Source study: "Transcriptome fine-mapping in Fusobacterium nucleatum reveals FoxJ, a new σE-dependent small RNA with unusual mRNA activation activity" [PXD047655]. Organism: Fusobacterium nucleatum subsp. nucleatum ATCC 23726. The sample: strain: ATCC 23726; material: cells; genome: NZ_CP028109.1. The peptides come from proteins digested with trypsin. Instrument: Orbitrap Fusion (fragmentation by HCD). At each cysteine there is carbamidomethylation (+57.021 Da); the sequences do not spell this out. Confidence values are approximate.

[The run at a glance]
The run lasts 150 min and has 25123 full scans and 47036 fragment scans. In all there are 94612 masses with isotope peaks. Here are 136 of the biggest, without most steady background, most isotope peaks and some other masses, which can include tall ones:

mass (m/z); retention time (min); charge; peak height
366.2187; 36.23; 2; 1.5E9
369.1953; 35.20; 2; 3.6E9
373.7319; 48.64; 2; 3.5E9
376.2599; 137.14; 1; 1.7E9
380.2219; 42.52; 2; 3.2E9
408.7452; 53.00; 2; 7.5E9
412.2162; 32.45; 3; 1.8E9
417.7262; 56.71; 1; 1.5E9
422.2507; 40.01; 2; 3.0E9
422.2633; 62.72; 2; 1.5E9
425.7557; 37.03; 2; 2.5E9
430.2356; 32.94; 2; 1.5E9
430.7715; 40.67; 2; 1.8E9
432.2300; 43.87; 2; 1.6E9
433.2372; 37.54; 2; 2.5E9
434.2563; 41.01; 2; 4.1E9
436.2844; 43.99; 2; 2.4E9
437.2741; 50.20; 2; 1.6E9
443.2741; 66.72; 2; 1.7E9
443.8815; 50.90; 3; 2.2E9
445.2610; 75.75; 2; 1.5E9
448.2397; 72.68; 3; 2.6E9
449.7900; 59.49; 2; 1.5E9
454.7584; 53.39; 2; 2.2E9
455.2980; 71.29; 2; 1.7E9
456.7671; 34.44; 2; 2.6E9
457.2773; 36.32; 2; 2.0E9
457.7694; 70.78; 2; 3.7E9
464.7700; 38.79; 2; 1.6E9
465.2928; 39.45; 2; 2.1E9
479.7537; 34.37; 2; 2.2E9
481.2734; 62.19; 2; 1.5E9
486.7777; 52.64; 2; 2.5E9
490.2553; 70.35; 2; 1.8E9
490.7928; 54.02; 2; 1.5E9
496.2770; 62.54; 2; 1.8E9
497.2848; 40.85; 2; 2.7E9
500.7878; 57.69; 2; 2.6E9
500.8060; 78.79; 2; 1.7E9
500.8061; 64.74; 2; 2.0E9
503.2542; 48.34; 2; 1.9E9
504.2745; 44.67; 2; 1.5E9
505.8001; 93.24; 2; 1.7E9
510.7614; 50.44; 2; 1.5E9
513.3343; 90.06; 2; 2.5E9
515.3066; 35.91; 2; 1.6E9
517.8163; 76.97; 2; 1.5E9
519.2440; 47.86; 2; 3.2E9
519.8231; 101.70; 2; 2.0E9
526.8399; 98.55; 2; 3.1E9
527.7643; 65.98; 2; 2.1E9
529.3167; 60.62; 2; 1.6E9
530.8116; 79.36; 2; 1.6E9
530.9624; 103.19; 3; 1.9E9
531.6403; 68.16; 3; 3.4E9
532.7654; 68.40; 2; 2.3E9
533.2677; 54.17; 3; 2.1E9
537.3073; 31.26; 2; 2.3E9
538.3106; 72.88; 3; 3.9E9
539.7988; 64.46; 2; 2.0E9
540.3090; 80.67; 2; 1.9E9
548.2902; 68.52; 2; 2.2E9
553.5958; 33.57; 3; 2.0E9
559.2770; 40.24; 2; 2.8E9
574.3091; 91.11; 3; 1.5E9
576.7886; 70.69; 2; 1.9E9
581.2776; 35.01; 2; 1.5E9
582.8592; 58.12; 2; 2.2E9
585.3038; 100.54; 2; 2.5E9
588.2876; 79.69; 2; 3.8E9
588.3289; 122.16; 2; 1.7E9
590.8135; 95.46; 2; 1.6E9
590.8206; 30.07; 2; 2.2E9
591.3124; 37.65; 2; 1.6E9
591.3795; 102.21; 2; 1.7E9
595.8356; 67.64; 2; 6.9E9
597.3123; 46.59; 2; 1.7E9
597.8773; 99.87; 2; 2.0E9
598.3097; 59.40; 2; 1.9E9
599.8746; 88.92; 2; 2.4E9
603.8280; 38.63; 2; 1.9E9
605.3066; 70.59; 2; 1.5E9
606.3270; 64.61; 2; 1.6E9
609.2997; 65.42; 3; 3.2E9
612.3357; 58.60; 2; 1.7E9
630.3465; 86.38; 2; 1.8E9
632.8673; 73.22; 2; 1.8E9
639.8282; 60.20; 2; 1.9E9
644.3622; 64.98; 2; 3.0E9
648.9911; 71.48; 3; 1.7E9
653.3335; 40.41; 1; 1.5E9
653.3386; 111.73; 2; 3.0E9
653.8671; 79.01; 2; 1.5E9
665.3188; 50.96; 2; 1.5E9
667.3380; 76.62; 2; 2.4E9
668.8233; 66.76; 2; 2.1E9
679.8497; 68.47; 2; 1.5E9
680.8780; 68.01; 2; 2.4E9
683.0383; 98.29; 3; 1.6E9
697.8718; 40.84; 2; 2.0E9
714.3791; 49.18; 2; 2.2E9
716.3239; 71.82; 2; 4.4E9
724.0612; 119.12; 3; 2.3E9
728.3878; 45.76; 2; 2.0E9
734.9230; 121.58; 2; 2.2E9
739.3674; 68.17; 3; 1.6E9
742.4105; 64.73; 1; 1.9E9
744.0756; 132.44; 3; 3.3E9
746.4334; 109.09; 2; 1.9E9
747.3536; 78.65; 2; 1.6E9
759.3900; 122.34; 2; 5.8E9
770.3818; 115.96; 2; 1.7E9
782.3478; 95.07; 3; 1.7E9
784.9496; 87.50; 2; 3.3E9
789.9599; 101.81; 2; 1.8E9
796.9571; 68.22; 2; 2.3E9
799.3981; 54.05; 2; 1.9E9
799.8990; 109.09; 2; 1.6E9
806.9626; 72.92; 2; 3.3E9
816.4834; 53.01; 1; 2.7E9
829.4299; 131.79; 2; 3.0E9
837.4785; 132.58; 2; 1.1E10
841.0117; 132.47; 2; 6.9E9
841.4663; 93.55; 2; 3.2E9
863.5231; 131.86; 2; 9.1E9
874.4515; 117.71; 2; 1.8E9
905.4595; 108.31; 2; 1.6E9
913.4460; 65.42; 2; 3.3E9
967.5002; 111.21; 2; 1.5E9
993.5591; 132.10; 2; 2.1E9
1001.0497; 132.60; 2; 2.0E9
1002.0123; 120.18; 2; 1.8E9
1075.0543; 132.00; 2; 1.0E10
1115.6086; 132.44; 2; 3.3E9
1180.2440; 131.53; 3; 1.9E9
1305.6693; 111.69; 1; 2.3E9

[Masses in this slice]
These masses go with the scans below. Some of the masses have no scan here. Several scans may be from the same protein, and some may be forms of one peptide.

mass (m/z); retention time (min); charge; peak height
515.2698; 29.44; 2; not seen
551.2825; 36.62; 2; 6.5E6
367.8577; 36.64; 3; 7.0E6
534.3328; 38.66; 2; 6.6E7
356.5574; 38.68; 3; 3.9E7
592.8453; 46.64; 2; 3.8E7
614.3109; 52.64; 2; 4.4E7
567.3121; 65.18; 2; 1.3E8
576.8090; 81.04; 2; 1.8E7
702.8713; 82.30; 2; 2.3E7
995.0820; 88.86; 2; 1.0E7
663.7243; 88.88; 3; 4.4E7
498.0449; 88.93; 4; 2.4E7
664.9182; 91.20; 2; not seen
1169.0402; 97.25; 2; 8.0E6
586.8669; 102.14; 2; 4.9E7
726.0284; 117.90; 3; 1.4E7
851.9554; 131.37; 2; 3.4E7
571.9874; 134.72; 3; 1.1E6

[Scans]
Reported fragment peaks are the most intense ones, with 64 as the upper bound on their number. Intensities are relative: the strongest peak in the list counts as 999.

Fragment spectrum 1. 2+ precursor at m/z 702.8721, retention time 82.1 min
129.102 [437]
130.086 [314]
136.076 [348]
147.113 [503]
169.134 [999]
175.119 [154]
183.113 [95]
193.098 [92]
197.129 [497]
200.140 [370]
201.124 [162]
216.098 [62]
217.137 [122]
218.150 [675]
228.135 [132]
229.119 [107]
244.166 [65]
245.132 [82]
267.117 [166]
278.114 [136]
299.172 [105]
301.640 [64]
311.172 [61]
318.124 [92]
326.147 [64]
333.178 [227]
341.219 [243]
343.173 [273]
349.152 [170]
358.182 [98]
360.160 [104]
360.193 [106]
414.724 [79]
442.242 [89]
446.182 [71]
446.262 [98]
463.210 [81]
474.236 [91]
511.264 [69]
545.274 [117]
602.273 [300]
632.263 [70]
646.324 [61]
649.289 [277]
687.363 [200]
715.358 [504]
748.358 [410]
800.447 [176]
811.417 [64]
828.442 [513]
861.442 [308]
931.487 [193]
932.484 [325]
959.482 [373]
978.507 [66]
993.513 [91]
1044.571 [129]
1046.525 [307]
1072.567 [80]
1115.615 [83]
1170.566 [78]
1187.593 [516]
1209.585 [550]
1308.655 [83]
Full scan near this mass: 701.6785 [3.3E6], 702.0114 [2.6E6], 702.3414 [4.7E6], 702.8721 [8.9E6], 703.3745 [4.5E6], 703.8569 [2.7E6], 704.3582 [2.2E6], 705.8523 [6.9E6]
Plausible peptides:
  RADVCILMLDAK - 0.99
Assigned peaks:
129.102 [437] y1-H2O
130.086 [314] y1-NH3
136.076 [348] unassigned
147.113 [503] y1
169.134 [999] unassigned
175.119 [154] unassigned
183.113 [95] unassigned
193.098 [92] unassigned
197.129 [497] unassigned
200.140 [370] y2-H2O
201.124 [162] y2-NH3
216.098 [62] unassigned
217.137 [122] unassigned
218.150 [675] y2
228.135 [132] unassigned
229.119 [107] unassigned
244.166 [65] unassigned
245.132 [82] unassigned
267.117 [166] unassigned
278.114 [136] unassigned
299.172 [105] unassigned
301.640 [64] unassigned
311.172 [61] unassigned
318.124 [92] unassigned
326.147 [64] b3-NH3
333.178 [227] y3
341.219 [243] unassigned
343.173 [273] b3
349.152 [170] unassigned
358.182 [98] b6(2+)
360.160 [104] int(MLD)
360.193 [106] unassigned
414.724 [79] b7(2+)
442.242 [89] b4
446.182 [71] unassigned
446.262 [98] y4
463.210 [81] unassigned
474.236 [91] unassigned
511.264 [69] unassigned
545.274 [117] unassigned
602.273 [300] b5
632.263 [70] unassigned
646.324 [61] unassigned
649.289 [277] unassigned
687.363 [200] a6
715.358 [504] b6
748.358 [410] unassigned
800.447 [176] a7
811.417 [64] b7-NH3
828.442 [513] b7
861.442 [308] unassigned
931.487 [193] a8
932.484 [325] unassigned
959.482 [373] b8
978.507 [66] unassigned
993.513 [91] unassigned
1044.571 [129] a9
1046.525 [307] unassigned
1072.567 [80] b9
1115.615 [83] unassigned
1170.566 [78] b10-NH3
1187.593 [516] b10
1209.585 [550] unassigned
1308.655 [83] unassigned

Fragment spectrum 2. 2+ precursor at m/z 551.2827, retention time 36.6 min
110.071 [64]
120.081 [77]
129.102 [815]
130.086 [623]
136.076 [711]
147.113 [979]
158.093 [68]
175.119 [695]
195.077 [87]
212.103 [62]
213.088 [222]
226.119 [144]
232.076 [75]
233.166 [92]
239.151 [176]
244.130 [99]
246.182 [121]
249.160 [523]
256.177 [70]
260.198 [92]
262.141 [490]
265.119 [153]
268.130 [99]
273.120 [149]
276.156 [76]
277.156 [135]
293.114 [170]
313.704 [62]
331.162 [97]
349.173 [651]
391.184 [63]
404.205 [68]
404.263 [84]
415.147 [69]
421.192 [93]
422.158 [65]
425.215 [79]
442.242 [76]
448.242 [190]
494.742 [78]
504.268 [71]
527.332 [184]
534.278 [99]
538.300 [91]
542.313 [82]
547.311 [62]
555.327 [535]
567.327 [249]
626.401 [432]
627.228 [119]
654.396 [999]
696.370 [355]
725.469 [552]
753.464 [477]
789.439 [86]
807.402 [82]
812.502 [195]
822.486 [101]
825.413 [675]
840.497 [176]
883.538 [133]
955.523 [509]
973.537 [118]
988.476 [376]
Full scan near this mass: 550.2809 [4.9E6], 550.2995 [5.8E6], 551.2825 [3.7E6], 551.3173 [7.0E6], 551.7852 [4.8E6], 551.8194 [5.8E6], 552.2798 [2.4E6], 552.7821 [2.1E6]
Plausible peptides:
  IYEEYTKR - 0.99
Assigned peaks:
110.071 [64] unassigned
120.081 [77] unassigned
129.102 [815] unassigned
130.086 [623] unassigned
136.076 [711] immonium Y
147.113 [979] unassigned
158.093 [68] y1-NH3
175.119 [695] y1
195.077 [87] unassigned
212.103 [62] unassigned
213.088 [222] unassigned
226.119 [144] unassigned
232.076 [75] unassigned
233.166 [92] unassigned
239.151 [176] unassigned
244.130 [99] unassigned
246.182 [121] unassigned
249.160 [523] a2
256.177 [70] unassigned
260.198 [92] unassigned
262.141 [490] unassigned
265.119 [153] unassigned
268.130 [99] unassigned
273.120 [149] unassigned
276.156 [76] unassigned
277.156 [135] b2
293.114 [170] unassigned
313.704 [62] unassigned
331.162 [97] unassigned
349.173 [651] unassigned
391.184 [63] unassigned
404.205 [68] y6-H2O(2+)
404.263 [84] y3
415.147 [69] unassigned
421.192 [93] unassigned
422.158 [65] int(YEE)
425.215 [79] unassigned
442.242 [76] unassigned
448.242 [190] unassigned
494.742 [78] y7(2+)
504.268 [71] unassigned
527.332 [184] unassigned
534.278 [99] unassigned
538.300 [91] unassigned
542.313 [82] unassigned
547.311 [62] unassigned
555.327 [535] unassigned
567.327 [249] y4
626.401 [432] unassigned
627.228 [119] unassigned
654.396 [999] unassigned
696.370 [355] y5
725.469 [552] unassigned
753.464 [477] unassigned
789.439 [86] unassigned
807.402 [82] y6-H2O
812.502 [195] unassigned
822.486 [101] unassigned
825.413 [675] y6
840.497 [176] unassigned
883.538 [133] unassigned
955.523 [509] unassigned
973.537 [118] unassigned
988.476 [376] y7
Likely interfering peptide: VREGIVVSDK [z=2] - 147.113 -> y1, 256.177 -> b2, 262.141 -> y2, 349.173 -> y3, 442.242 -> b4, 448.242 -> y4, 547.311 -> y5, 555.327 -> b5, 654.396 -> b6, 753.464 -> b7, 840.497 -> b8, 955.523 -> b9

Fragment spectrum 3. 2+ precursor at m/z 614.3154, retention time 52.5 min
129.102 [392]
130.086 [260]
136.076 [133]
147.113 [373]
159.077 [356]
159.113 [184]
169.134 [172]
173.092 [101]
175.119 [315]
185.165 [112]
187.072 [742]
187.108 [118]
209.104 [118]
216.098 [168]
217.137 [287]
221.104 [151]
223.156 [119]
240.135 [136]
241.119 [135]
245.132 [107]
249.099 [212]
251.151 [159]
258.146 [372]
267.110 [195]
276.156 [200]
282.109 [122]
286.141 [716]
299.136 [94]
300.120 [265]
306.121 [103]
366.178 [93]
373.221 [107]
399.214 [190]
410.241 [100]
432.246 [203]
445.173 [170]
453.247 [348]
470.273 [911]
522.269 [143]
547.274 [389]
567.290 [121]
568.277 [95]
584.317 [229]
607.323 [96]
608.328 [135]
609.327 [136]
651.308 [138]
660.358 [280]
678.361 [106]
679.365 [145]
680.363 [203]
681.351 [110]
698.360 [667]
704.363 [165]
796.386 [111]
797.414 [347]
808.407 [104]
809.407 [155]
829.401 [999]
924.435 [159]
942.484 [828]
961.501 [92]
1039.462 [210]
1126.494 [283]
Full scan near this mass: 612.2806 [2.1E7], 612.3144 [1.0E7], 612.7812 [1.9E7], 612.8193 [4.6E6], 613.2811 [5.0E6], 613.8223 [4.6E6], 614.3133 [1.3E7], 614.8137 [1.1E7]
Plausible peptides:
  DAVLMNNPPTR - 0.90
Assigned peaks:
129.102 [392] unassigned
130.086 [260] unassigned
136.076 [133] unassigned
147.113 [373] unassigned
159.077 [356] a2
159.113 [184] unassigned
169.134 [172] unassigned
173.092 [101] unassigned
175.119 [315] y1
185.165 [112] unassigned
187.072 [742] b2
187.108 [118] unassigned
209.104 [118] unassigned
216.098 [168] unassigned
217.137 [287] int(LM-CO)
221.104 [151] unassigned
223.156 [119] unassigned
240.135 [136] unassigned
241.119 [135] unassigned
245.132 [107] int(LM)
249.099 [212] unassigned
251.151 [159] unassigned
258.146 [372] a3
267.110 [195] unassigned
276.156 [200] unassigned
282.109 [122] unassigned
286.141 [716] b3
299.136 [94] unassigned
300.120 [265] unassigned
306.121 [103] unassigned
366.178 [93] unassigned
373.221 [107] y3
399.214 [190] unassigned
410.241 [100] unassigned
432.246 [203] unassigned
445.173 [170] unassigned
453.247 [348] y4-NH3
470.273 [911] y4
522.269 [143] unassigned
547.274 [389] unassigned
567.290 [121] y5-NH3
568.277 [95] unassigned
584.317 [229] y5
607.323 [96] unassigned
608.328 [135] unassigned
609.327 [136] unassigned
651.308 [138] unassigned
660.358 [280] unassigned
678.361 [106] unassigned
679.365 [145] unassigned
680.363 [203] unassigned
681.351 [110] unassigned
698.360 [667] y6
704.363 [165] unassigned
796.386 [111] unassigned
797.414 [347] unassigned
808.407 [104] unassigned
809.407 [155] unassigned
829.401 [999] y7
924.435 [159] unassigned
942.484 [828] y8
961.501 [92] unassigned
1039.462 [210] unassigned
1126.494 [283] unassigned

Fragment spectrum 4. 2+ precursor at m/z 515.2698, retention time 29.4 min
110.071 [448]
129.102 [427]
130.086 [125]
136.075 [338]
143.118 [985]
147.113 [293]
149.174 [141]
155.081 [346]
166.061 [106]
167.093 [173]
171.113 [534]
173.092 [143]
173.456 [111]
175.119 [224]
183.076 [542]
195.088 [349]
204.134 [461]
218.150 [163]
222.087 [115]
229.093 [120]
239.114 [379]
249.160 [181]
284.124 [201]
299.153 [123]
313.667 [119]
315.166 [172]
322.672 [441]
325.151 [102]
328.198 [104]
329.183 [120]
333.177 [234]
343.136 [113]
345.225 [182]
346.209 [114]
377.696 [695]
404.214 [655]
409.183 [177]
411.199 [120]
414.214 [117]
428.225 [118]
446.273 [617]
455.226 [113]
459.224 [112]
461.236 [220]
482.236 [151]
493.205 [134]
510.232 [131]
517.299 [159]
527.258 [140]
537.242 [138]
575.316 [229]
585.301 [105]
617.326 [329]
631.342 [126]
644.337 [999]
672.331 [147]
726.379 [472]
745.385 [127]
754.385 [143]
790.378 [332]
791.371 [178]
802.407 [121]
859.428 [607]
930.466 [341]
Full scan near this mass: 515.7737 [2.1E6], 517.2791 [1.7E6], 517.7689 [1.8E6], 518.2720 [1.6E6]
Plausible peptides:
  VAGGNNIAEGK - 0.99
Assigned peaks:
110.071 [448] unassigned
129.102 [427] y1-H2O
130.086 [125] y1-NH3
136.075 [338] unassigned
143.118 [985] a2
147.113 [293] y1
149.174 [141] unassigned
155.081 [346] unassigned
166.061 [106] unassigned
167.093 [173] unassigned
171.113 [534] b2
173.092 [143] unassigned
173.456 [111] unassigned
175.119 [224] unassigned
183.076 [542] unassigned
195.088 [349] unassigned
204.134 [461] y2
218.150 [163] unassigned
222.087 [115] unassigned
229.093 [120] int(GGN)
239.114 [379] unassigned
249.160 [181] unassigned
284.124 [201] unassigned
299.153 [123] unassigned
313.667 [119] unassigned
315.166 [172] y3-H2O
322.672 [441] unassigned
325.151 [102] unassigned
328.198 [104] unassigned
329.183 [120] unassigned
333.177 [234] y3
343.136 [113] int(GGNN)
345.225 [182] unassigned
346.209 [114] unassigned
377.696 [695] unassigned
404.214 [655] y4
409.183 [177] unassigned
411.199 [120] unassigned
414.214 [117] unassigned
428.225 [118] unassigned
446.273 [617] unassigned
455.226 [113] unassigned
459.224 [112] unassigned
461.236 [220] unassigned
482.236 [151] unassigned
493.205 [134] unassigned
510.232 [131] unassigned
517.299 [159] y5
527.258 [140] unassigned
537.242 [138] unassigned
575.316 [229] unassigned
585.301 [105] unassigned
617.326 [329] unassigned
631.342 [126] y6
644.337 [999] unassigned
672.331 [147] unassigned
726.379 [472] unassigned
745.385 [127] y7
754.385 [143] unassigned
790.378 [332] unassigned
791.371 [178] unassigned
802.407 [121] y8
859.428 [607] y9
930.466 [341] y10

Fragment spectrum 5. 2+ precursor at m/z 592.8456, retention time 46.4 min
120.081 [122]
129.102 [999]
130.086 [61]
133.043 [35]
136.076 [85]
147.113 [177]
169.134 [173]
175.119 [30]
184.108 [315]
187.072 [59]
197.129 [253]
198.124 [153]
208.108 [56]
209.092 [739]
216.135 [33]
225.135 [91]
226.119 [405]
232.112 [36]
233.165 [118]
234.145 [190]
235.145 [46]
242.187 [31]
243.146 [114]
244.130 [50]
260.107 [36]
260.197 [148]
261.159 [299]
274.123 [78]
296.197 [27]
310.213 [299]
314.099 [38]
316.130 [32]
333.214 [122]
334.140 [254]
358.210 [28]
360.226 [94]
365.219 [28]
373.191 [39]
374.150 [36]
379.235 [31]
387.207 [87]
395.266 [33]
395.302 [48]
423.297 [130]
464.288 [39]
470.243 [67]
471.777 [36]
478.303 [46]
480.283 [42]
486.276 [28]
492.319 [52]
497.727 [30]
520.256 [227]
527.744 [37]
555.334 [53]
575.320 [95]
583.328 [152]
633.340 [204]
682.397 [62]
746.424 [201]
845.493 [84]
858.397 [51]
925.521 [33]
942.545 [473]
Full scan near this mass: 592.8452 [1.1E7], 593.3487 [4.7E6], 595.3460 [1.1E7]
Plausible peptides:
  NKPVILCVNK - 0.99
Assigned peaks:
120.081 [122] unassigned
129.102 [999] y1-H2O
130.086 [61] y1-NH3
133.043 [35] immonium C(cam)
136.076 [85] unassigned
147.113 [177] y1
169.134 [173] unassigned
175.119 [30] unassigned
184.108 [315] unassigned
187.072 [59] unassigned
197.129 [253] unassigned
198.124 [153] unassigned
208.108 [56] unassigned
209.092 [739] unassigned
216.135 [33] unassigned
225.135 [91] b2-H2O
226.119 [405] b2-NH3
232.112 [36] unassigned
233.165 [118] unassigned
234.145 [190] unassigned
235.145 [46] unassigned
242.187 [31] unassigned
243.146 [114] b2
244.130 [50] y2-NH3
260.107 [36] unassigned
260.197 [148] unassigned
261.159 [299] y2
274.123 [78] unassigned
296.197 [27] unassigned
310.213 [299] int(PVI)
314.099 [38] unassigned
316.130 [32] unassigned
333.214 [122] unassigned
334.140 [254] unassigned
358.210 [28] unassigned
360.226 [94] y3
365.219 [28] unassigned
373.191 [39] int(LCV)
374.150 [36] int(CVN)
379.235 [31] unassigned
387.207 [87] int(ILC)
395.266 [33] unassigned
395.302 [48] unassigned
423.297 [130] int(PVIL)
464.288 [39] unassigned
470.243 [67] unassigned
471.777 [36] y8(2+)
478.303 [46] unassigned
480.283 [42] unassigned
486.276 [28] int(VILC)
492.319 [52] unassigned
497.727 [30] unassigned
520.256 [227] y4
527.744 [37] unassigned
555.334 [53] unassigned
575.320 [95] unassigned
583.328 [152] int(PVILC)
633.340 [204] y5
682.397 [62] int(PVILCV)
746.424 [201] y6
845.493 [84] y7
858.397 [51] unassigned
925.521 [33] y8-NH3
942.545 [473] y8

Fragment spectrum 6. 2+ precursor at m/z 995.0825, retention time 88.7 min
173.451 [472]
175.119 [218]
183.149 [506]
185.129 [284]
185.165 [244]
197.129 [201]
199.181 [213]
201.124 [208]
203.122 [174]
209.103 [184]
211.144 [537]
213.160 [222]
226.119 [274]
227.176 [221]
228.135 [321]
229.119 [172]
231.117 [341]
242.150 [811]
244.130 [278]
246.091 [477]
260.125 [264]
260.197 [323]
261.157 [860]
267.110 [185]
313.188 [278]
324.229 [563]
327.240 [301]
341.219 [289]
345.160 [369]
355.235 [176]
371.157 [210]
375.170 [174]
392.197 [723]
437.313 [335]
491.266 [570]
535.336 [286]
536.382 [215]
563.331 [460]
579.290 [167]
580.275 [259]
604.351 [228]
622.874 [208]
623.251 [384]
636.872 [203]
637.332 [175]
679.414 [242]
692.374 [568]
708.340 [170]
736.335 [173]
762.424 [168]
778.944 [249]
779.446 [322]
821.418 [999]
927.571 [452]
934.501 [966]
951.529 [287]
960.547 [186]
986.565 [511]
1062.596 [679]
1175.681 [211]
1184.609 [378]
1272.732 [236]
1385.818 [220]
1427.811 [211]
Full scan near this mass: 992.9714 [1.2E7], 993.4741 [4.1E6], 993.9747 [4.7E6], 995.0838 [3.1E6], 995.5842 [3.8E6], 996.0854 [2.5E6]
Plausible peptides:
  IAGIAHEELKPIIIVMNK - 0.99
Assigned peaks:
173.451 [472] unassigned
175.119 [218] unassigned
183.149 [506] int(PI-CO)
185.129 [284] b2
185.165 [244] int(IV-CO)
197.129 [201] unassigned
199.181 [213] int(II-CO)
201.124 [208] unassigned
203.122 [174] int(VM-CO)
209.103 [184] int(AH)
211.144 [537] int(PI)
213.160 [222] int(IV)
226.119 [274] unassigned
227.176 [221] int(II)
228.135 [321] unassigned
229.119 [172] unassigned
231.117 [341] int(VM)
242.150 [811] b3
244.130 [278] y2-NH3
246.091 [477] int(MN)
260.125 [264] unassigned
260.197 [323] unassigned
261.157 [860] y2
267.110 [185] int(HE)
313.188 [278] int(AGIA)
324.229 [563] int(PII)
327.240 [301] a4
341.219 [289] unassigned
345.160 [369] int(VMN)
355.235 [176] b4
371.157 [210] unassigned
375.170 [174] y3-NH3
392.197 [723] y3
437.313 [335] int(PIII)
491.266 [570] y4
535.336 [286] a6
536.382 [215] int(PIIIV)
563.331 [460] b6
579.290 [167] unassigned
580.275 [259] unassigned
604.351 [228] y5
622.874 [208] unassigned
623.251 [384] unassigned
636.872 [203] b12(2+)
637.332 [175] unassigned
679.414 [242] unassigned
692.374 [568] b7
708.340 [170] unassigned
736.335 [173] unassigned
762.424 [168] unassigned
778.944 [249] unassigned
779.446 [322] unassigned
821.418 [999] b8
927.571 [452] y8
934.501 [966] b9
951.529 [287] unassigned
960.547 [186] unassigned
986.565 [511] prec-NH3(2+)
1062.596 [679] b10
1175.681 [211] unassigned
1184.609 [378] unassigned
1272.732 [236] b12
1385.818 [220] b13
1427.811 [211] unassigned

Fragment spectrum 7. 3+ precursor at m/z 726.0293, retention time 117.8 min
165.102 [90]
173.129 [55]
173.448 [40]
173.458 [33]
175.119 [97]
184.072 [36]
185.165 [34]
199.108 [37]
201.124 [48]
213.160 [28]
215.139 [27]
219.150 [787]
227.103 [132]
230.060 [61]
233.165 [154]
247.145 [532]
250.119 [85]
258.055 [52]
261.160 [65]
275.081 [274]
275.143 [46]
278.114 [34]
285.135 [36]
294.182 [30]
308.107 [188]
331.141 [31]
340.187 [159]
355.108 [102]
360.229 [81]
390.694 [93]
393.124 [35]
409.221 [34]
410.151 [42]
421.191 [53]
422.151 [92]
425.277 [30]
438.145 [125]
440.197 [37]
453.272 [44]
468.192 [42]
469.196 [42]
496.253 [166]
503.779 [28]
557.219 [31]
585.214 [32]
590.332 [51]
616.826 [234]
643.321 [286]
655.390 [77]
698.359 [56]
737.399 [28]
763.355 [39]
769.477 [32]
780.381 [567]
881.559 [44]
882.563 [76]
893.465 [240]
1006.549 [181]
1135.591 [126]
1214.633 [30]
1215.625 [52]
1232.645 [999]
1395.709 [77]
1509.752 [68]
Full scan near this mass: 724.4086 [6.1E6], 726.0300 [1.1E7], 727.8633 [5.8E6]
Plausible peptides:
  FVLFCNYPELIHFSYAR - 0.99
Assigned peaks:
165.102 [90] unassigned
173.129 [55] unassigned
173.448 [40] unassigned
173.458 [33] unassigned
175.119 [97] y1
184.072 [36] unassigned
185.165 [34] int(VL-CO)
199.108 [37] int(PE-CO)
201.124 [48] unassigned
213.160 [28] int(VL)
215.139 [27] unassigned
219.150 [787] a2
227.103 [132] int(PE)
230.060 [61] unassigned
233.165 [154] int(LF-CO)
247.145 [532] b2
250.119 [85] int(NY-CO)
258.055 [52] unassigned
261.160 [65] int(LF)
275.081 [274] int(CN)
275.143 [46] unassigned
278.114 [34] int(NY)
285.135 [36] int(HF)
294.182 [30] unassigned
308.107 [188] int(FC)
331.141 [31] unassigned
340.187 [159] int(PEL)
355.108 [102] unassigned
360.229 [81] b3
390.694 [93] y6(2+)
393.124 [35] unassigned
409.221 [34] y3
410.151 [42] unassigned
421.191 [53] int(LFC)
422.151 [92] int(FCN)
425.277 [30] unassigned
438.145 [125] int(CNY)
440.197 [37] unassigned
453.272 [44] int(PELI)
468.192 [42] unassigned
469.196 [42] unassigned
496.253 [166] y4
503.779 [28] y8(2+)
557.219 [31] unassigned
585.214 [32] int(FCNY)
590.332 [51] int(PELIH)
616.826 [234] y10(2+)
643.321 [286] y5
655.390 [77] unassigned
698.359 [56] y11(2+)
737.399 [28] int(PELIHF)
763.355 [39] b6-H2O
769.477 [32] unassigned
780.381 [567] y6
881.559 [44] unassigned
882.563 [76] unassigned
893.465 [240] y7
1006.549 [181] y8
1135.591 [126] y9
1214.633 [30] y10-H2O
1215.625 [52] y10-NH3
1232.645 [999] y10
1395.709 [77] y11
1509.752 [68] y12

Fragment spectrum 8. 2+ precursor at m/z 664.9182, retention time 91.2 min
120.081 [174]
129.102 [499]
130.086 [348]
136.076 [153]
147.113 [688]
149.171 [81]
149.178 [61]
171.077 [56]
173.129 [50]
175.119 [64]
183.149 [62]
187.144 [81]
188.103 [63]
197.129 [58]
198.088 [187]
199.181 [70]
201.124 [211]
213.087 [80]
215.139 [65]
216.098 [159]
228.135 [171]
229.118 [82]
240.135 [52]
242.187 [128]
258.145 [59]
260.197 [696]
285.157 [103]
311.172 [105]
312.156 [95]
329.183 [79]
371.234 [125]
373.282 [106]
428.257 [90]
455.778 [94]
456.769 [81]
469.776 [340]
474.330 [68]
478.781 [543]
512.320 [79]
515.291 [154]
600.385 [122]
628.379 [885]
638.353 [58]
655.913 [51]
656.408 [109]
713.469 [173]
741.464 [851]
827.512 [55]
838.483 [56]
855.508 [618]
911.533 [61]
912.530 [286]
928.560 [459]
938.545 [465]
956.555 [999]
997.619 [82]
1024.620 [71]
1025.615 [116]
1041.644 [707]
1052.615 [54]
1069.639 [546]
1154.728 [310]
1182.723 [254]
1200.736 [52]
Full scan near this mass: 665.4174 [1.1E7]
Plausible peptides:
  RISTGLLNTILK - 0.99
Assigned peaks:
120.081 [174] unassigned
129.102 [499] y1-H2O
130.086 [348] y1-NH3
136.076 [153] unassigned
147.113 [688] y1
149.171 [81] unassigned
149.178 [61] unassigned
171.077 [56] unassigned
173.129 [50] int(IS-CO)
175.119 [64] unassigned
183.149 [62] unassigned
187.144 [81] int(TI-CO)
188.103 [63] int(NT-CO)
197.129 [58] int(TI-H2O)
198.088 [187] int(NT-H2O)
199.181 [70] unassigned
201.124 [211] int(IS)
213.087 [80] unassigned
215.139 [65] int(TI)
216.098 [159] int(NT)
228.135 [171] int(LN)
229.118 [82] unassigned
240.135 [52] unassigned
242.187 [128] y2-H2O
258.145 [59] unassigned
260.197 [696] y2
285.157 [103] unassigned
311.172 [105] int(LNT-H2O)
312.156 [95] unassigned
329.183 [79] int(LNT)
371.234 [125] b7(2+)
373.282 [106] y3
428.257 [90] b8(2+)
455.778 [94] unassigned
456.769 [81] unassigned
469.776 [340] b9-H2O(2+)
474.330 [68] y4
478.781 [543] b9(2+)
512.320 [79] unassigned
515.291 [154] b5
600.385 [122] a6
628.379 [885] b6
638.353 [58] unassigned
655.913 [51] prec-H2O(2+)
656.408 [109] prec-NH3(2+)
713.469 [173] a7
741.464 [851] b7
827.512 [55] a8
838.483 [56] b8-NH3
855.508 [618] b8
911.533 [61] unassigned
912.530 [286] unassigned
928.560 [459] a9
938.545 [465] b9-H2O
956.555 [999] b9
997.619 [82] unassigned
1024.620 [71] unassigned
1025.615 [116] unassigned
1041.644 [707] a10
1052.615 [54] b10-NH3
1069.639 [546] b10
1154.728 [310] a11
1182.723 [254] b11
1200.736 [52] unassigned

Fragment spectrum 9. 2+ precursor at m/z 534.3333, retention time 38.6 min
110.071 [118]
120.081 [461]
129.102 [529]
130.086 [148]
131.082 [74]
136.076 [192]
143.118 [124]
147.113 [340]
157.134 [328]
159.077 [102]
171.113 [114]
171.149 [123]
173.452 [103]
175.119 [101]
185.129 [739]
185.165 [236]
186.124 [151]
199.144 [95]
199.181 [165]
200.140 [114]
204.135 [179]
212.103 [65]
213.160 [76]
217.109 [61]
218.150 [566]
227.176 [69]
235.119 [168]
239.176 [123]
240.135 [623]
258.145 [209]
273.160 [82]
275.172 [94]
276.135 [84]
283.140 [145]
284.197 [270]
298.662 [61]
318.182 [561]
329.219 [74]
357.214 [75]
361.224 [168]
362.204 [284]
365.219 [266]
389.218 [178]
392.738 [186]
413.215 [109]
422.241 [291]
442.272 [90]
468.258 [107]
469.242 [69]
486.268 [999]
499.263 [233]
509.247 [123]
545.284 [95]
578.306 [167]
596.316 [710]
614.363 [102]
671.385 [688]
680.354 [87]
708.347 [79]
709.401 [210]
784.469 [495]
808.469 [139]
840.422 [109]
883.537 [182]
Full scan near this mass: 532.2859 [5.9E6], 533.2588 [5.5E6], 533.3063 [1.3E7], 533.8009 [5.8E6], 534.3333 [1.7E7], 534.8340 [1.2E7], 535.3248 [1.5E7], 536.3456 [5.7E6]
Plausible peptides:
  LAVIGKPNAGK - 0.99
Assigned peaks:
110.071 [118] unassigned
120.081 [461] unassigned
129.102 [529] y1-H2O
130.086 [148] y1-NH3
131.082 [74] unassigned
136.076 [192] unassigned
143.118 [124] unassigned
147.113 [340] y1
157.134 [328] a2
159.077 [102] unassigned
171.113 [114] unassigned
171.149 [123] unassigned
173.452 [103] unassigned
175.119 [101] unassigned
185.129 [739] b2
185.165 [236] unassigned
186.124 [151] y2-H2O
199.144 [95] unassigned
199.181 [165] unassigned
200.140 [114] unassigned
204.135 [179] y2
212.103 [65] unassigned
213.160 [76] unassigned
217.109 [61] unassigned
218.150 [566] unassigned
227.176 [69] unassigned
235.119 [168] unassigned
239.176 [123] unassigned
240.135 [623] unassigned
258.145 [209] y3-NH3
273.160 [82] unassigned
275.172 [94] y3
276.135 [84] unassigned
283.140 [145] int(PNA)
284.197 [270] b3
298.662 [61] unassigned
318.182 [561] unassigned
329.219 [74] unassigned
357.214 [75] unassigned
361.224 [168] unassigned
362.204 [284] unassigned
365.219 [266] unassigned
389.218 [178] y4
392.738 [186] y8(2+)
413.215 [109] unassigned
422.241 [291] unassigned
442.272 [90] y9(2+)
468.258 [107] unassigned
469.242 [69] y5-NH3
486.268 [999] y5
499.263 [233] unassigned
509.247 [123] unassigned
545.284 [95] unassigned
578.306 [167] unassigned
596.316 [710] unassigned
614.363 [102] y6
671.385 [688] y7
680.354 [87] unassigned
708.347 [79] unassigned
709.401 [210] unassigned
784.469 [495] y8
808.469 [139] unassigned
840.422 [109] unassigned
883.537 [182] y9
Likely interfering peptide: GTVVLPHGTGK [z=2] - 159.077 -> b2, 357.214 -> b4, 362.204 -> y4, 499.263 -> y5, 596.316 -> y6, 709.401 -> y7, 808.469 -> y8

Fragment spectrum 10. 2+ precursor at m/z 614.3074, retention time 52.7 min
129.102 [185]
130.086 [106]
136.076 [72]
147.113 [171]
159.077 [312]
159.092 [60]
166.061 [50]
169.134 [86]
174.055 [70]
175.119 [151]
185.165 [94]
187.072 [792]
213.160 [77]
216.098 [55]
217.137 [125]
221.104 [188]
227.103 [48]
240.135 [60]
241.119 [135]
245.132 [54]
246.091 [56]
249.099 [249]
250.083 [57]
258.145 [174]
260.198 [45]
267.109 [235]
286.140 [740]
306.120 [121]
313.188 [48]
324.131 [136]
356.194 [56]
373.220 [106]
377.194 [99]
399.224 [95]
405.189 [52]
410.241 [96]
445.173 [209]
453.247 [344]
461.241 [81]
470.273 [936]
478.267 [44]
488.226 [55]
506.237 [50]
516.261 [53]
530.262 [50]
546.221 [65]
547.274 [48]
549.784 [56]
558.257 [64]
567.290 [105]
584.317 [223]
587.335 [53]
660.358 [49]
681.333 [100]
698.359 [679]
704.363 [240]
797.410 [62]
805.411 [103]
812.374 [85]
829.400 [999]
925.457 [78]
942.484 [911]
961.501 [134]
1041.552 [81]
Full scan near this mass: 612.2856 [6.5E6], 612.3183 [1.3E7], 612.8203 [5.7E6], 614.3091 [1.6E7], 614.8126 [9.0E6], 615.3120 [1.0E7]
The same precursor as scan 3 and at about the same time. Recurring here: that scan's b3, y1, y3, y4, y5, y6, y7 and y8.
Plausible peptides:
  DAVLMNNPPTR - 0.90
Assigned peaks:
129.102 [185] unassigned
130.086 [106] unassigned
136.076 [72] unassigned
147.113 [171] unassigned
159.077 [312] a2
159.092 [60] unassigned
166.061 [50] unassigned
169.134 [86] unassigned
174.055 [70] unassigned
175.119 [151] y1
185.165 [94] int(VL-CO)
187.072 [792] b2
213.160 [77] int(VL)
216.098 [55] unassigned
217.137 [125] int(LM-CO)
221.104 [188] unassigned
227.103 [48] unassigned
240.135 [60] unassigned
241.119 [135] unassigned
245.132 [54] int(LM)
246.091 [56] int(MN)
249.099 [249] unassigned
250.083 [57] unassigned
258.145 [174] a3
260.198 [45] unassigned
267.109 [235] unassigned
286.140 [740] b3
306.120 [121] unassigned
313.188 [48] unassigned
324.131 [136] unassigned
356.194 [56] y3-NH3
373.220 [106] y3
377.194 [99] unassigned
399.224 [95] b4
405.189 [52] unassigned
410.241 [96] unassigned
445.173 [209] unassigned
453.247 [344] y4-NH3
461.241 [81] unassigned
470.273 [936] y4
478.267 [44] unassigned
488.226 [55] unassigned
506.237 [50] unassigned
516.261 [53] unassigned
530.262 [50] b5
546.221 [65] unassigned
547.274 [48] unassigned
549.784 [56] unassigned
558.257 [64] unassigned
567.290 [105] y5-NH3
584.317 [223] y5
587.335 [53] unassigned
660.358 [49] unassigned
681.333 [100] y6-NH3
698.359 [679] y6
704.363 [240] unassigned
797.410 [62] unassigned
805.411 [103] unassigned
812.374 [85] y7-NH3
829.400 [999] y7
925.457 [78] y8-NH3
942.484 [911] y8
961.501 [134] unassigned
1041.552 [81] y9

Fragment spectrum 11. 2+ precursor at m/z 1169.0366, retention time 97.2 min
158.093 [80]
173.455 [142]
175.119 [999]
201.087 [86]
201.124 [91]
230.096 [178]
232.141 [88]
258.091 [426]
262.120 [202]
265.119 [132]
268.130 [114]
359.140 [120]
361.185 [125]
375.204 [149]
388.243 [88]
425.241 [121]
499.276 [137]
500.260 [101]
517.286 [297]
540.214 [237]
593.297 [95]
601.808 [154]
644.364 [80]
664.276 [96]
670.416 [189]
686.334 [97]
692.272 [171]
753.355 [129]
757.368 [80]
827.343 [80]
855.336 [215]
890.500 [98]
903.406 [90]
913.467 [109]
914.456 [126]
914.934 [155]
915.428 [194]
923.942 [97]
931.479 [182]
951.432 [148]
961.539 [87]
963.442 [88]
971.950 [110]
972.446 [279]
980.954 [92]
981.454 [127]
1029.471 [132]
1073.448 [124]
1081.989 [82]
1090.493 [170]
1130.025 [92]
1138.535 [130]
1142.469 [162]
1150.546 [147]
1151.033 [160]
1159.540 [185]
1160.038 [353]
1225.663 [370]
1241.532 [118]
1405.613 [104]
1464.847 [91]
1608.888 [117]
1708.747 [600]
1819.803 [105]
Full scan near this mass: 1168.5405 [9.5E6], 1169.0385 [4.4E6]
Plausible peptides: not identified

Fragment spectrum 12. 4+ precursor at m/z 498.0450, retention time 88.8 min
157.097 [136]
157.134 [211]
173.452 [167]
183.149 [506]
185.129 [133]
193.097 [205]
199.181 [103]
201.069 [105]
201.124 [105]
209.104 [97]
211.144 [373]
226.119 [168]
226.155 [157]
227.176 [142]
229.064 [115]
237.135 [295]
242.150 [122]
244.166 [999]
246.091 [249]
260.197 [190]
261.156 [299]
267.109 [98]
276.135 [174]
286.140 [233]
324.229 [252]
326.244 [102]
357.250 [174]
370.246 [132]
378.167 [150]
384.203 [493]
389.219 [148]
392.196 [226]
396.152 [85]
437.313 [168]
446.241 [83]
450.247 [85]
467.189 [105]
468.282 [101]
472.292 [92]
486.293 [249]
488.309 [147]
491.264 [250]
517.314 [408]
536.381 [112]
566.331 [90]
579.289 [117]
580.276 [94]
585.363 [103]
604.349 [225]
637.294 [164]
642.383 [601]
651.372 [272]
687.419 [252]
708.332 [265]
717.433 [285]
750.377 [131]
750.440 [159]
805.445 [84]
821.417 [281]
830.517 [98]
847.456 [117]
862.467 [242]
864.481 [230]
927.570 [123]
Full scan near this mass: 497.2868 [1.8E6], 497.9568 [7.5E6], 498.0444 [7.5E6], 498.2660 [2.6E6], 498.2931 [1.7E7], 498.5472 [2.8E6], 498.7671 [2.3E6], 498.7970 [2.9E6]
Same neutral mass as scan 6, in a different charge state and at about the same time. Recurring here: scan 6's b2, b3, b8, y2, y3, y4, y5 and y8.
Plausible peptides:
  IAGIAHEELKPIIIVMNK - 0.99
Assigned peaks:
157.097 [136] unassigned
157.134 [211] a2
173.452 [167] unassigned
183.149 [506] unassigned
185.129 [133] b2
193.097 [205] unassigned
199.181 [103] unassigned
201.069 [105] unassigned
201.124 [105] unassigned
209.104 [97] unassigned
211.144 [373] unassigned
226.119 [168] unassigned
226.155 [157] unassigned
227.176 [142] unassigned
229.064 [115] unassigned
237.135 [295] unassigned
242.150 [122] b3
244.166 [999] unassigned
246.091 [249] unassigned
260.197 [190] unassigned
261.156 [299] y2
267.109 [98] unassigned
276.135 [174] unassigned
286.140 [233] unassigned
324.229 [252] unassigned
326.244 [102] unassigned
357.250 [174] unassigned
370.246 [132] unassigned
378.167 [150] unassigned
384.203 [493] unassigned
389.219 [148] unassigned
392.196 [226] y3
396.152 [85] unassigned
437.313 [168] unassigned
446.241 [83] unassigned
450.247 [85] unassigned
467.189 [105] unassigned
468.282 [101] unassigned
472.292 [92] unassigned
486.293 [249] unassigned
488.309 [147] unassigned
491.264 [250] y4
517.314 [408] unassigned
536.381 [112] unassigned
566.331 [90] unassigned
579.289 [117] unassigned
580.276 [94] unassigned
585.363 [103] unassigned
604.349 [225] y5
637.294 [164] unassigned
642.383 [601] unassigned
651.372 [272] unassigned
687.419 [252] unassigned
708.332 [265] unassigned
717.433 [285] y6
750.377 [131] unassigned
750.440 [159] unassigned
805.445 [84] unassigned
821.417 [281] b8
830.517 [98] y7
847.456 [117] unassigned
862.467 [242] unassigned
864.481 [230] unassigned
927.570 [123] y8
Likely interfering peptide: KIQFIGYGVELPK [z=3] - 244.166 -> y2, 357.250 -> y3, 370.246 -> b3, 486.293 -> y4, 517.314 -> b4, 585.363 -> y5, 642.383 -> y6, 687.419 -> b6, 805.445 -> y7, 862.467 -> y8

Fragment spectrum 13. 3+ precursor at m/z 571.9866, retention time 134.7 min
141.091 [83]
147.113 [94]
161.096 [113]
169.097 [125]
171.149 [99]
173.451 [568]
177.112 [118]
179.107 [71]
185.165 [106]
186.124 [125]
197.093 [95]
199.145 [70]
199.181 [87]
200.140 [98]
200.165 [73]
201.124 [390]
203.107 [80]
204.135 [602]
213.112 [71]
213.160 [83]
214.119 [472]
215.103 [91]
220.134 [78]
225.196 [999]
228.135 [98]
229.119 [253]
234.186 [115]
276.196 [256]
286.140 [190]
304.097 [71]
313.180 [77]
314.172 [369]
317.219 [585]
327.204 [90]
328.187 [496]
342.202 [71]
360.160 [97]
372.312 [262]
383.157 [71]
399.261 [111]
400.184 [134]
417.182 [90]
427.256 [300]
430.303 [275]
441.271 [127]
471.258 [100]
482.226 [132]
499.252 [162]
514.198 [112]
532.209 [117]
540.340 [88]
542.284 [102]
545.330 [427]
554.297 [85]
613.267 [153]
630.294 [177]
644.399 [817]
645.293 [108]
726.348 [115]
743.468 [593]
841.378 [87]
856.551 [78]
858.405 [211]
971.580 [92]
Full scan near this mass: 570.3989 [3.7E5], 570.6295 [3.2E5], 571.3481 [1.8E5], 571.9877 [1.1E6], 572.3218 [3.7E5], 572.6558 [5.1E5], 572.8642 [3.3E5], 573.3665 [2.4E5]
Plausible peptides:
  VNLGDMLDIVVDIIGK - 0.99
Assigned peaks:
141.091 [83] unassigned
147.113 [94] y1
161.096 [113] unassigned
169.097 [125] unassigned
171.149 [99] int(VV-CO)
173.451 [568] unassigned
177.112 [118] unassigned
179.107 [71] unassigned
185.165 [106] int(IV-CO)
186.124 [125] a2
197.093 [95] b2-NH3
199.145 [70] int(VV)
199.181 [87] unassigned
200.140 [98] int(NL-CO)
200.165 [73] unassigned
201.124 [390] int(LD-CO)
203.107 [80] unassigned
204.135 [602] y2
213.112 [71] unassigned
213.160 [83] int(IV)
214.119 [472] b2
215.103 [91] int(VD)
220.134 [78] unassigned
225.196 [999] unassigned
228.135 [98] int(NL)
229.119 [253] int(LD)
234.186 [115] unassigned
276.196 [256] unassigned
286.140 [190] int(LGD)
304.097 [71] int(GDM)
313.180 [77] unassigned
314.172 [369] int(VVD)
317.219 [585] y3
327.204 [90] b3
328.187 [496] int(DIV)
342.202 [71] int(LDI)
360.160 [97] int(DML)
372.312 [262] unassigned
383.157 [71] unassigned
399.261 [111] unassigned
400.184 [134] int(NLGD)
417.182 [90] int(LGDM)
427.256 [300] int(DIVV)
430.303 [275] y4
441.271 [127] int(LDIV)
471.258 [100] a5
482.226 [132] b5-NH3
499.252 [162] b5
514.198 [112] unassigned
532.209 [117] unassigned
540.340 [88] unassigned
542.284 [102] unassigned
545.330 [427] y5
554.297 [85] unassigned
613.267 [153] b6-NH3
630.294 [177] b6
644.399 [817] y6
645.293 [108] unassigned
726.348 [115] b7-NH3
743.468 [593] y7
841.378 [87] b8-NH3
856.551 [78] y8
858.405 [211] b8
971.580 [92] y9

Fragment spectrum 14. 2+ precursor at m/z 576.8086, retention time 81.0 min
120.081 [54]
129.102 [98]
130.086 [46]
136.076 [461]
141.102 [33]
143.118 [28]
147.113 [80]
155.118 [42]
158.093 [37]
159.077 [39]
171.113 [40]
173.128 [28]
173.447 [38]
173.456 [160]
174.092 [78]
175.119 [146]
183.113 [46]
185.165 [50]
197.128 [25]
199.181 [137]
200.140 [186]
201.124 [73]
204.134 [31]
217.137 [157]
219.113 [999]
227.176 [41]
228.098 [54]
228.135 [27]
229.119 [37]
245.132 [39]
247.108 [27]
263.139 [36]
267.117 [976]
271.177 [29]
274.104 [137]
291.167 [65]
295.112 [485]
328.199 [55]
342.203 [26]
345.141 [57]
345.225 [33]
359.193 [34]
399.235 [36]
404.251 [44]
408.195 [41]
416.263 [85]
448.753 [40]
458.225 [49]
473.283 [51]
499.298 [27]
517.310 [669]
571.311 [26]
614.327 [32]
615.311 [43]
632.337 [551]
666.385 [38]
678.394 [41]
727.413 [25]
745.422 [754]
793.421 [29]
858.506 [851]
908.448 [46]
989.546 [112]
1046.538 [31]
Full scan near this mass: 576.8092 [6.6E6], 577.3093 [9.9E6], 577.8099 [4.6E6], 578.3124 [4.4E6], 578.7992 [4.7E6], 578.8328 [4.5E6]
Plausible peptides:
  YMIIDTAGIR - 0.99
Assigned peaks:
120.081 [54] unassigned
129.102 [98] unassigned
130.086 [46] unassigned
136.076 [461] immonium Y
141.102 [33] unassigned
143.118 [28] int(GI-CO)
147.113 [80] unassigned
155.118 [42] unassigned
158.093 [37] y1-NH3
159.077 [39] unassigned
171.113 [40] int(GI)
173.128 [28] unassigned
173.447 [38] unassigned
173.456 [160] unassigned
174.092 [78] unassigned
175.119 [146] y1
183.113 [46] unassigned
185.165 [50] unassigned
197.128 [25] unassigned
199.181 [137] int(II-CO)
200.140 [186] unassigned
201.124 [73] int(ID-CO)
204.134 [31] unassigned
217.137 [157] int(MI-CO)
219.113 [999] unassigned
227.176 [41] int(II)
228.098 [54] unassigned
228.135 [27] unassigned
229.119 [37] int(ID)
245.132 [39] int(MI)
247.108 [27] unassigned
263.139 [36] unassigned
267.117 [976] a2
271.177 [29] y2-NH3
274.104 [137] unassigned
291.167 [65] unassigned
295.112 [485] b2
328.199 [55] y3-NH3
342.203 [26] int(IID)
345.141 [57] int(DTAG)
345.225 [33] y3
359.193 [34] unassigned
399.235 [36] y4-NH3
404.251 [44] unassigned
408.195 [41] b3
416.263 [85] y4
448.753 [40] unassigned
458.225 [49] unassigned
473.283 [51] unassigned
499.298 [27] y5-H2O
517.310 [669] y5
571.311 [26] unassigned
614.327 [32] y6-H2O
615.311 [43] y6-NH3
632.337 [551] y6
666.385 [38] unassigned
678.394 [41] unassigned
727.413 [25] y7-H2O
745.422 [754] y7
793.421 [29] unassigned
858.506 [851] y8
908.448 [46] unassigned
989.546 [112] y9
1046.538 [31] unassigned
Likely interfering peptide: TGDIVYVISGK [z=2] - 147.113 -> y1, 159.077 -> b2, 204.134 -> y2, 274.104 -> b3, 291.167 -> y3, 404.251 -> y4, 666.385 -> y6

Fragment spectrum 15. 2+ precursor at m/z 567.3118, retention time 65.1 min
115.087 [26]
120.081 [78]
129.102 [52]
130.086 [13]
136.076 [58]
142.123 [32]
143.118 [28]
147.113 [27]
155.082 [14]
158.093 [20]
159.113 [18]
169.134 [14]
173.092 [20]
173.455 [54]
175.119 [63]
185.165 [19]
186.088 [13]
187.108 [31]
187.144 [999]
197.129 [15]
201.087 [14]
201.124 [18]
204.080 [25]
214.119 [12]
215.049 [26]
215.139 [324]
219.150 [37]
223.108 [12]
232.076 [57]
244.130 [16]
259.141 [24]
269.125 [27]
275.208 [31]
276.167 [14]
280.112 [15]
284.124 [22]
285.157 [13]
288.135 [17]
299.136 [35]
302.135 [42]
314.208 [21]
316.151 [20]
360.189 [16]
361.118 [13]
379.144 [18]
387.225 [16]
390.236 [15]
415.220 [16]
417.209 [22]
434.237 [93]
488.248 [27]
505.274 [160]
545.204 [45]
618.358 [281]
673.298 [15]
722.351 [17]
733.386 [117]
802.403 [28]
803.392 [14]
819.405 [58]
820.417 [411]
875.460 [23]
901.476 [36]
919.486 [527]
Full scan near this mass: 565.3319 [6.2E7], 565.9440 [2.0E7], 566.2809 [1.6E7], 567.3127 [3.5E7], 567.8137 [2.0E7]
Plausible peptides:
  TIVSDIAGTTR - 0.99
Assigned peaks:
115.087 [26] unassigned
120.081 [78] unassigned
129.102 [52] unassigned
130.086 [13] unassigned
136.076 [58] unassigned
142.123 [32] unassigned
143.118 [28] unassigned
147.113 [27] unassigned
155.082 [14] unassigned
158.093 [20] y1-NH3
159.113 [18] int(VS-CO)
169.134 [14] unassigned
173.092 [20] unassigned
173.455 [54] unassigned
175.119 [63] y1
185.165 [19] unassigned
186.088 [13] unassigned
187.108 [31] int(VS)
187.144 [999] a2
197.129 [15] b2-H2O
201.087 [14] unassigned
201.124 [18] unassigned
204.080 [25] unassigned
214.119 [12] unassigned
215.049 [26] unassigned
215.139 [324] b2
219.150 [37] unassigned
223.108 [12] unassigned
232.076 [57] unassigned
244.130 [16] unassigned
259.141 [24] y2-NH3
269.125 [27] unassigned
275.208 [31] unassigned
276.167 [14] y2
280.112 [15] unassigned
284.124 [22] int(VSD-H2O)
285.157 [13] unassigned
288.135 [17] unassigned
299.136 [35] unassigned
302.135 [42] int(VSD)
314.208 [21] b3
316.151 [20] int(SDI)
360.189 [16] y3-NH3
361.118 [13] unassigned
379.144 [18] unassigned
387.225 [16] unassigned
390.236 [15] unassigned
415.220 [16] int(IVSD)
417.209 [22] y4-NH3
434.237 [93] y4
488.248 [27] y5-NH3
505.274 [160] y5
545.204 [45] unassigned
618.358 [281] y6
673.298 [15] unassigned
722.351 [17] unassigned
733.386 [117] y7
802.403 [28] y8-H2O
803.392 [14] y8-NH3
819.405 [58] unassigned
820.417 [411] y8
875.460 [23] unassigned
901.476 [36] y9-H2O
919.486 [527] y9

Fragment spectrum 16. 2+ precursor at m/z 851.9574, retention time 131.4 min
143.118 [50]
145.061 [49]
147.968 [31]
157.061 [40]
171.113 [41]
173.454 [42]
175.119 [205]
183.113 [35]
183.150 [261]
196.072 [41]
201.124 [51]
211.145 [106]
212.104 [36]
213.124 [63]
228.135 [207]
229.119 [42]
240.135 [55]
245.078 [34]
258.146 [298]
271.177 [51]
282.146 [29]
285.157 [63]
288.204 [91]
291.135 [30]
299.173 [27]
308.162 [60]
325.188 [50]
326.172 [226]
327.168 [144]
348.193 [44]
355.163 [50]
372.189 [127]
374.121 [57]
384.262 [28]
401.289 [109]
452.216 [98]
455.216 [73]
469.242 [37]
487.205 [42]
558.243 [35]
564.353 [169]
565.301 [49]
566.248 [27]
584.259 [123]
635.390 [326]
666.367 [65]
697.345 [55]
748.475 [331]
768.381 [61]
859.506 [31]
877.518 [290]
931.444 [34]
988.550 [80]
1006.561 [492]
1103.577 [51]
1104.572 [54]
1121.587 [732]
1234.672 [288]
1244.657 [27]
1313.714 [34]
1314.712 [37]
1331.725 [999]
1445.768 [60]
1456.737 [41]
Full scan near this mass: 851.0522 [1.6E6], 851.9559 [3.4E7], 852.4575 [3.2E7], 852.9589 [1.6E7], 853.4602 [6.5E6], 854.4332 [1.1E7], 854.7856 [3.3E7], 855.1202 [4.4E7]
Plausible peptides:
  SGLNPLDEEIAYILR - 0.99
Assigned peaks:
143.118 [50] int(GL-CO)
145.061 [49] b2
147.968 [31] unassigned
157.061 [40] unassigned
171.113 [41] int(GL)
173.454 [42] unassigned
175.119 [205] y1
183.113 [35] unassigned
183.150 [261] int(PL-CO)
196.072 [41] unassigned
201.124 [51] int(LD-CO)
211.145 [106] int(PL)
212.104 [36] int(NP)
213.124 [63] unassigned
228.135 [207] int(LN)
229.119 [42] int(LD)
240.135 [55] b3-H2O
245.078 [34] int(DE)
258.146 [298] b3
271.177 [51] y2-NH3
282.146 [29] unassigned
285.157 [63] int(GLN)
288.204 [91] y2
291.135 [30] unassigned
299.173 [27] unassigned
308.162 [60] unassigned
325.188 [50] int(LNP)
326.172 [226] int(PLD)
327.168 [144] unassigned
348.193 [44] int(IAY)
355.163 [50] b4-NH3
372.189 [127] b4
374.121 [57] int(DEE)
384.262 [28] y3-NH3
401.289 [109] y3
452.216 [98] b5-NH3
455.216 [73] int(PLDE)
469.242 [37] b5
487.205 [42] int(LDEE)
558.243 [35] unassigned
564.353 [169] y4
565.301 [49] b6-NH3
566.248 [27] unassigned
584.259 [123] int(PLDEE)
635.390 [326] y5
666.367 [65] y11(2+)
697.345 [55] int(PLDEEI)
748.475 [331] y6
768.381 [61] unassigned
859.506 [31] y7-H2O
877.518 [290] y7
931.444 [34] unassigned
988.550 [80] y8-H2O
1006.561 [492] y8
1103.577 [51] y9-H2O
1104.572 [54] y9-H2O M+1
1121.587 [732] y9
1234.672 [288] y10
1244.657 [27] unassigned
1313.714 [34] y11-H2O
1314.712 [37] y11-H2O M+1
1331.725 [999] y11
1445.768 [60] y12
1456.737 [41] unassigned

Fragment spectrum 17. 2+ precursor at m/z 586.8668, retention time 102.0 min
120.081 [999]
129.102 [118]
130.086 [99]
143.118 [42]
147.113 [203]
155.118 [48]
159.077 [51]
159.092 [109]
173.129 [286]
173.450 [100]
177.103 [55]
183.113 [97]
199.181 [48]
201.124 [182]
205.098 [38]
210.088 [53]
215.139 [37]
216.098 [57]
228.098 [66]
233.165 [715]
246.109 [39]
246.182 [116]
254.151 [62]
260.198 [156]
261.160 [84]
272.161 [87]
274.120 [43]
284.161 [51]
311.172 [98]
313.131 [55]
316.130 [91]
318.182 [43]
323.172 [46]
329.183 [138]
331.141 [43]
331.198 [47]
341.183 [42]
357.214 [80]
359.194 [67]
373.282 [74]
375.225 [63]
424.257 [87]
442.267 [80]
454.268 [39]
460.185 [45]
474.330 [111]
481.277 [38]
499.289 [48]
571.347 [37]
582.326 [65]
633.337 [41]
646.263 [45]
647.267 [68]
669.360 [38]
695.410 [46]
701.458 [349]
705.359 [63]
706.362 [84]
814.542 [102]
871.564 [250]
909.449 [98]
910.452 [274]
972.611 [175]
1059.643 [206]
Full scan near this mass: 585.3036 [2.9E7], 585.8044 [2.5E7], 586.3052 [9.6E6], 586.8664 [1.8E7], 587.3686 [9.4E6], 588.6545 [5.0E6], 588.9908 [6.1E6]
Relative to scan 8, the neutral mass is about 156.10 Da lighter. Recurring here: scan 8's y1, y2, y3 and y4. Shifted by that mass: scan 8's b5 to 359.194 (b4 here).
Plausible peptides:
  ISTGLLNTILK - 0.99
Assigned peaks:
120.081 [999] unassigned
129.102 [118] y1-H2O
130.086 [99] y1-NH3
143.118 [42] unassigned
147.113 [203] y1
155.118 [48] unassigned
159.077 [51] unassigned
159.092 [109] unassigned
173.129 [286] a2
173.450 [100] unassigned
177.103 [55] unassigned
183.113 [97] b2-H2O
199.181 [48] unassigned
201.124 [182] b2
205.098 [38] unassigned
210.088 [53] unassigned
215.139 [37] unassigned
216.098 [57] unassigned
228.098 [66] int(STG-H2O)
233.165 [715] unassigned
246.109 [39] int(STG)
246.182 [116] unassigned
254.151 [62] int(TGL-H2O)
260.198 [156] y2
261.160 [84] unassigned
272.161 [87] int(TGL)
274.120 [43] unassigned
284.161 [51] b3-H2O
311.172 [98] int(LNT-H2O)
313.131 [55] unassigned
316.130 [91] unassigned
318.182 [43] unassigned
323.172 [46] unassigned
329.183 [138] int(LNT)
331.141 [43] unassigned
331.198 [47] a4
341.183 [42] b4-H2O
357.214 [80] unassigned
359.194 [67] b4
373.282 [74] y3
375.225 [63] unassigned
424.257 [87] unassigned
442.267 [80] int(LLNT)
454.268 [39] b5-H2O
460.185 [45] unassigned
474.330 [111] y4
481.277 [38] unassigned
499.289 [48] unassigned
571.347 [37] y5-NH3
582.326 [65] unassigned
633.337 [41] unassigned
646.263 [45] unassigned
647.267 [68] unassigned
669.360 [38] unassigned
695.410 [46] unassigned
701.458 [349] y6
705.359 [63] unassigned
706.362 [84] unassigned
814.542 [102] y7
871.564 [250] y8
909.449 [98] unassigned
910.452 [274] unassigned
972.611 [175] y9
1059.643 [206] y10
Likely interfering peptide: FIGFGSWEVK [z=2] - 246.182 -> y2, 261.160 -> b2, 318.182 -> b3, 375.225 -> y3, 705.359 -> y6, 909.449 -> y8

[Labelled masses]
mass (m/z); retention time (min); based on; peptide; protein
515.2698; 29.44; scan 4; VAGGNNIAEGK; Periplasmic binding protein (D5RDH3)
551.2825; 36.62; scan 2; IYEEYTKR; der
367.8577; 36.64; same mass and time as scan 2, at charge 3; IYEEYTKR; der
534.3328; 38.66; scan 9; LAVIGKPNAGK; der
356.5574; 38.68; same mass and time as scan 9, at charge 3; LAVIGKPNAGK; der
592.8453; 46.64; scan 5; NKPVILCVNK; der
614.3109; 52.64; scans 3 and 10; DAVLMNNPPTR; der
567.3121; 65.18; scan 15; TIVSDIAGTTR; der
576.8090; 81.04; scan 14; YMIIDTAGIR; der
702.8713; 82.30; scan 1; RADVCILMLDAK; der
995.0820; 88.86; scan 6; IAGIAHEELKPIIIVMNK; a variant or close relative of der
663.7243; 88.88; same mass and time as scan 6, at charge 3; IAGIAHEELKPIIIVMNK; a variant or close relative of der
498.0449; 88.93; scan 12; IAGIAHEELKPIIIVMNK; a variant or close relative of der
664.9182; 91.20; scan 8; RISTGLLNTILK; der
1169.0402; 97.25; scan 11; no label; -
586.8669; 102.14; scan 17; ISTGLLNTILK; der
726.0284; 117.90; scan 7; FVLFCNYPELIHFSYAR; der
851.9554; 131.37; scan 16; SGLNPLDEEIAYILR; der
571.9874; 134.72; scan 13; VNLGDMLDIVVDIIGK; der

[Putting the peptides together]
- Scans 1, 2, 3, 5, 6, 7, 8, 9, 10, 12, 13, 14, 15, 16 and 17: 13 peptides of GTPase Der (der, Q8RGV7) or of its close relatives.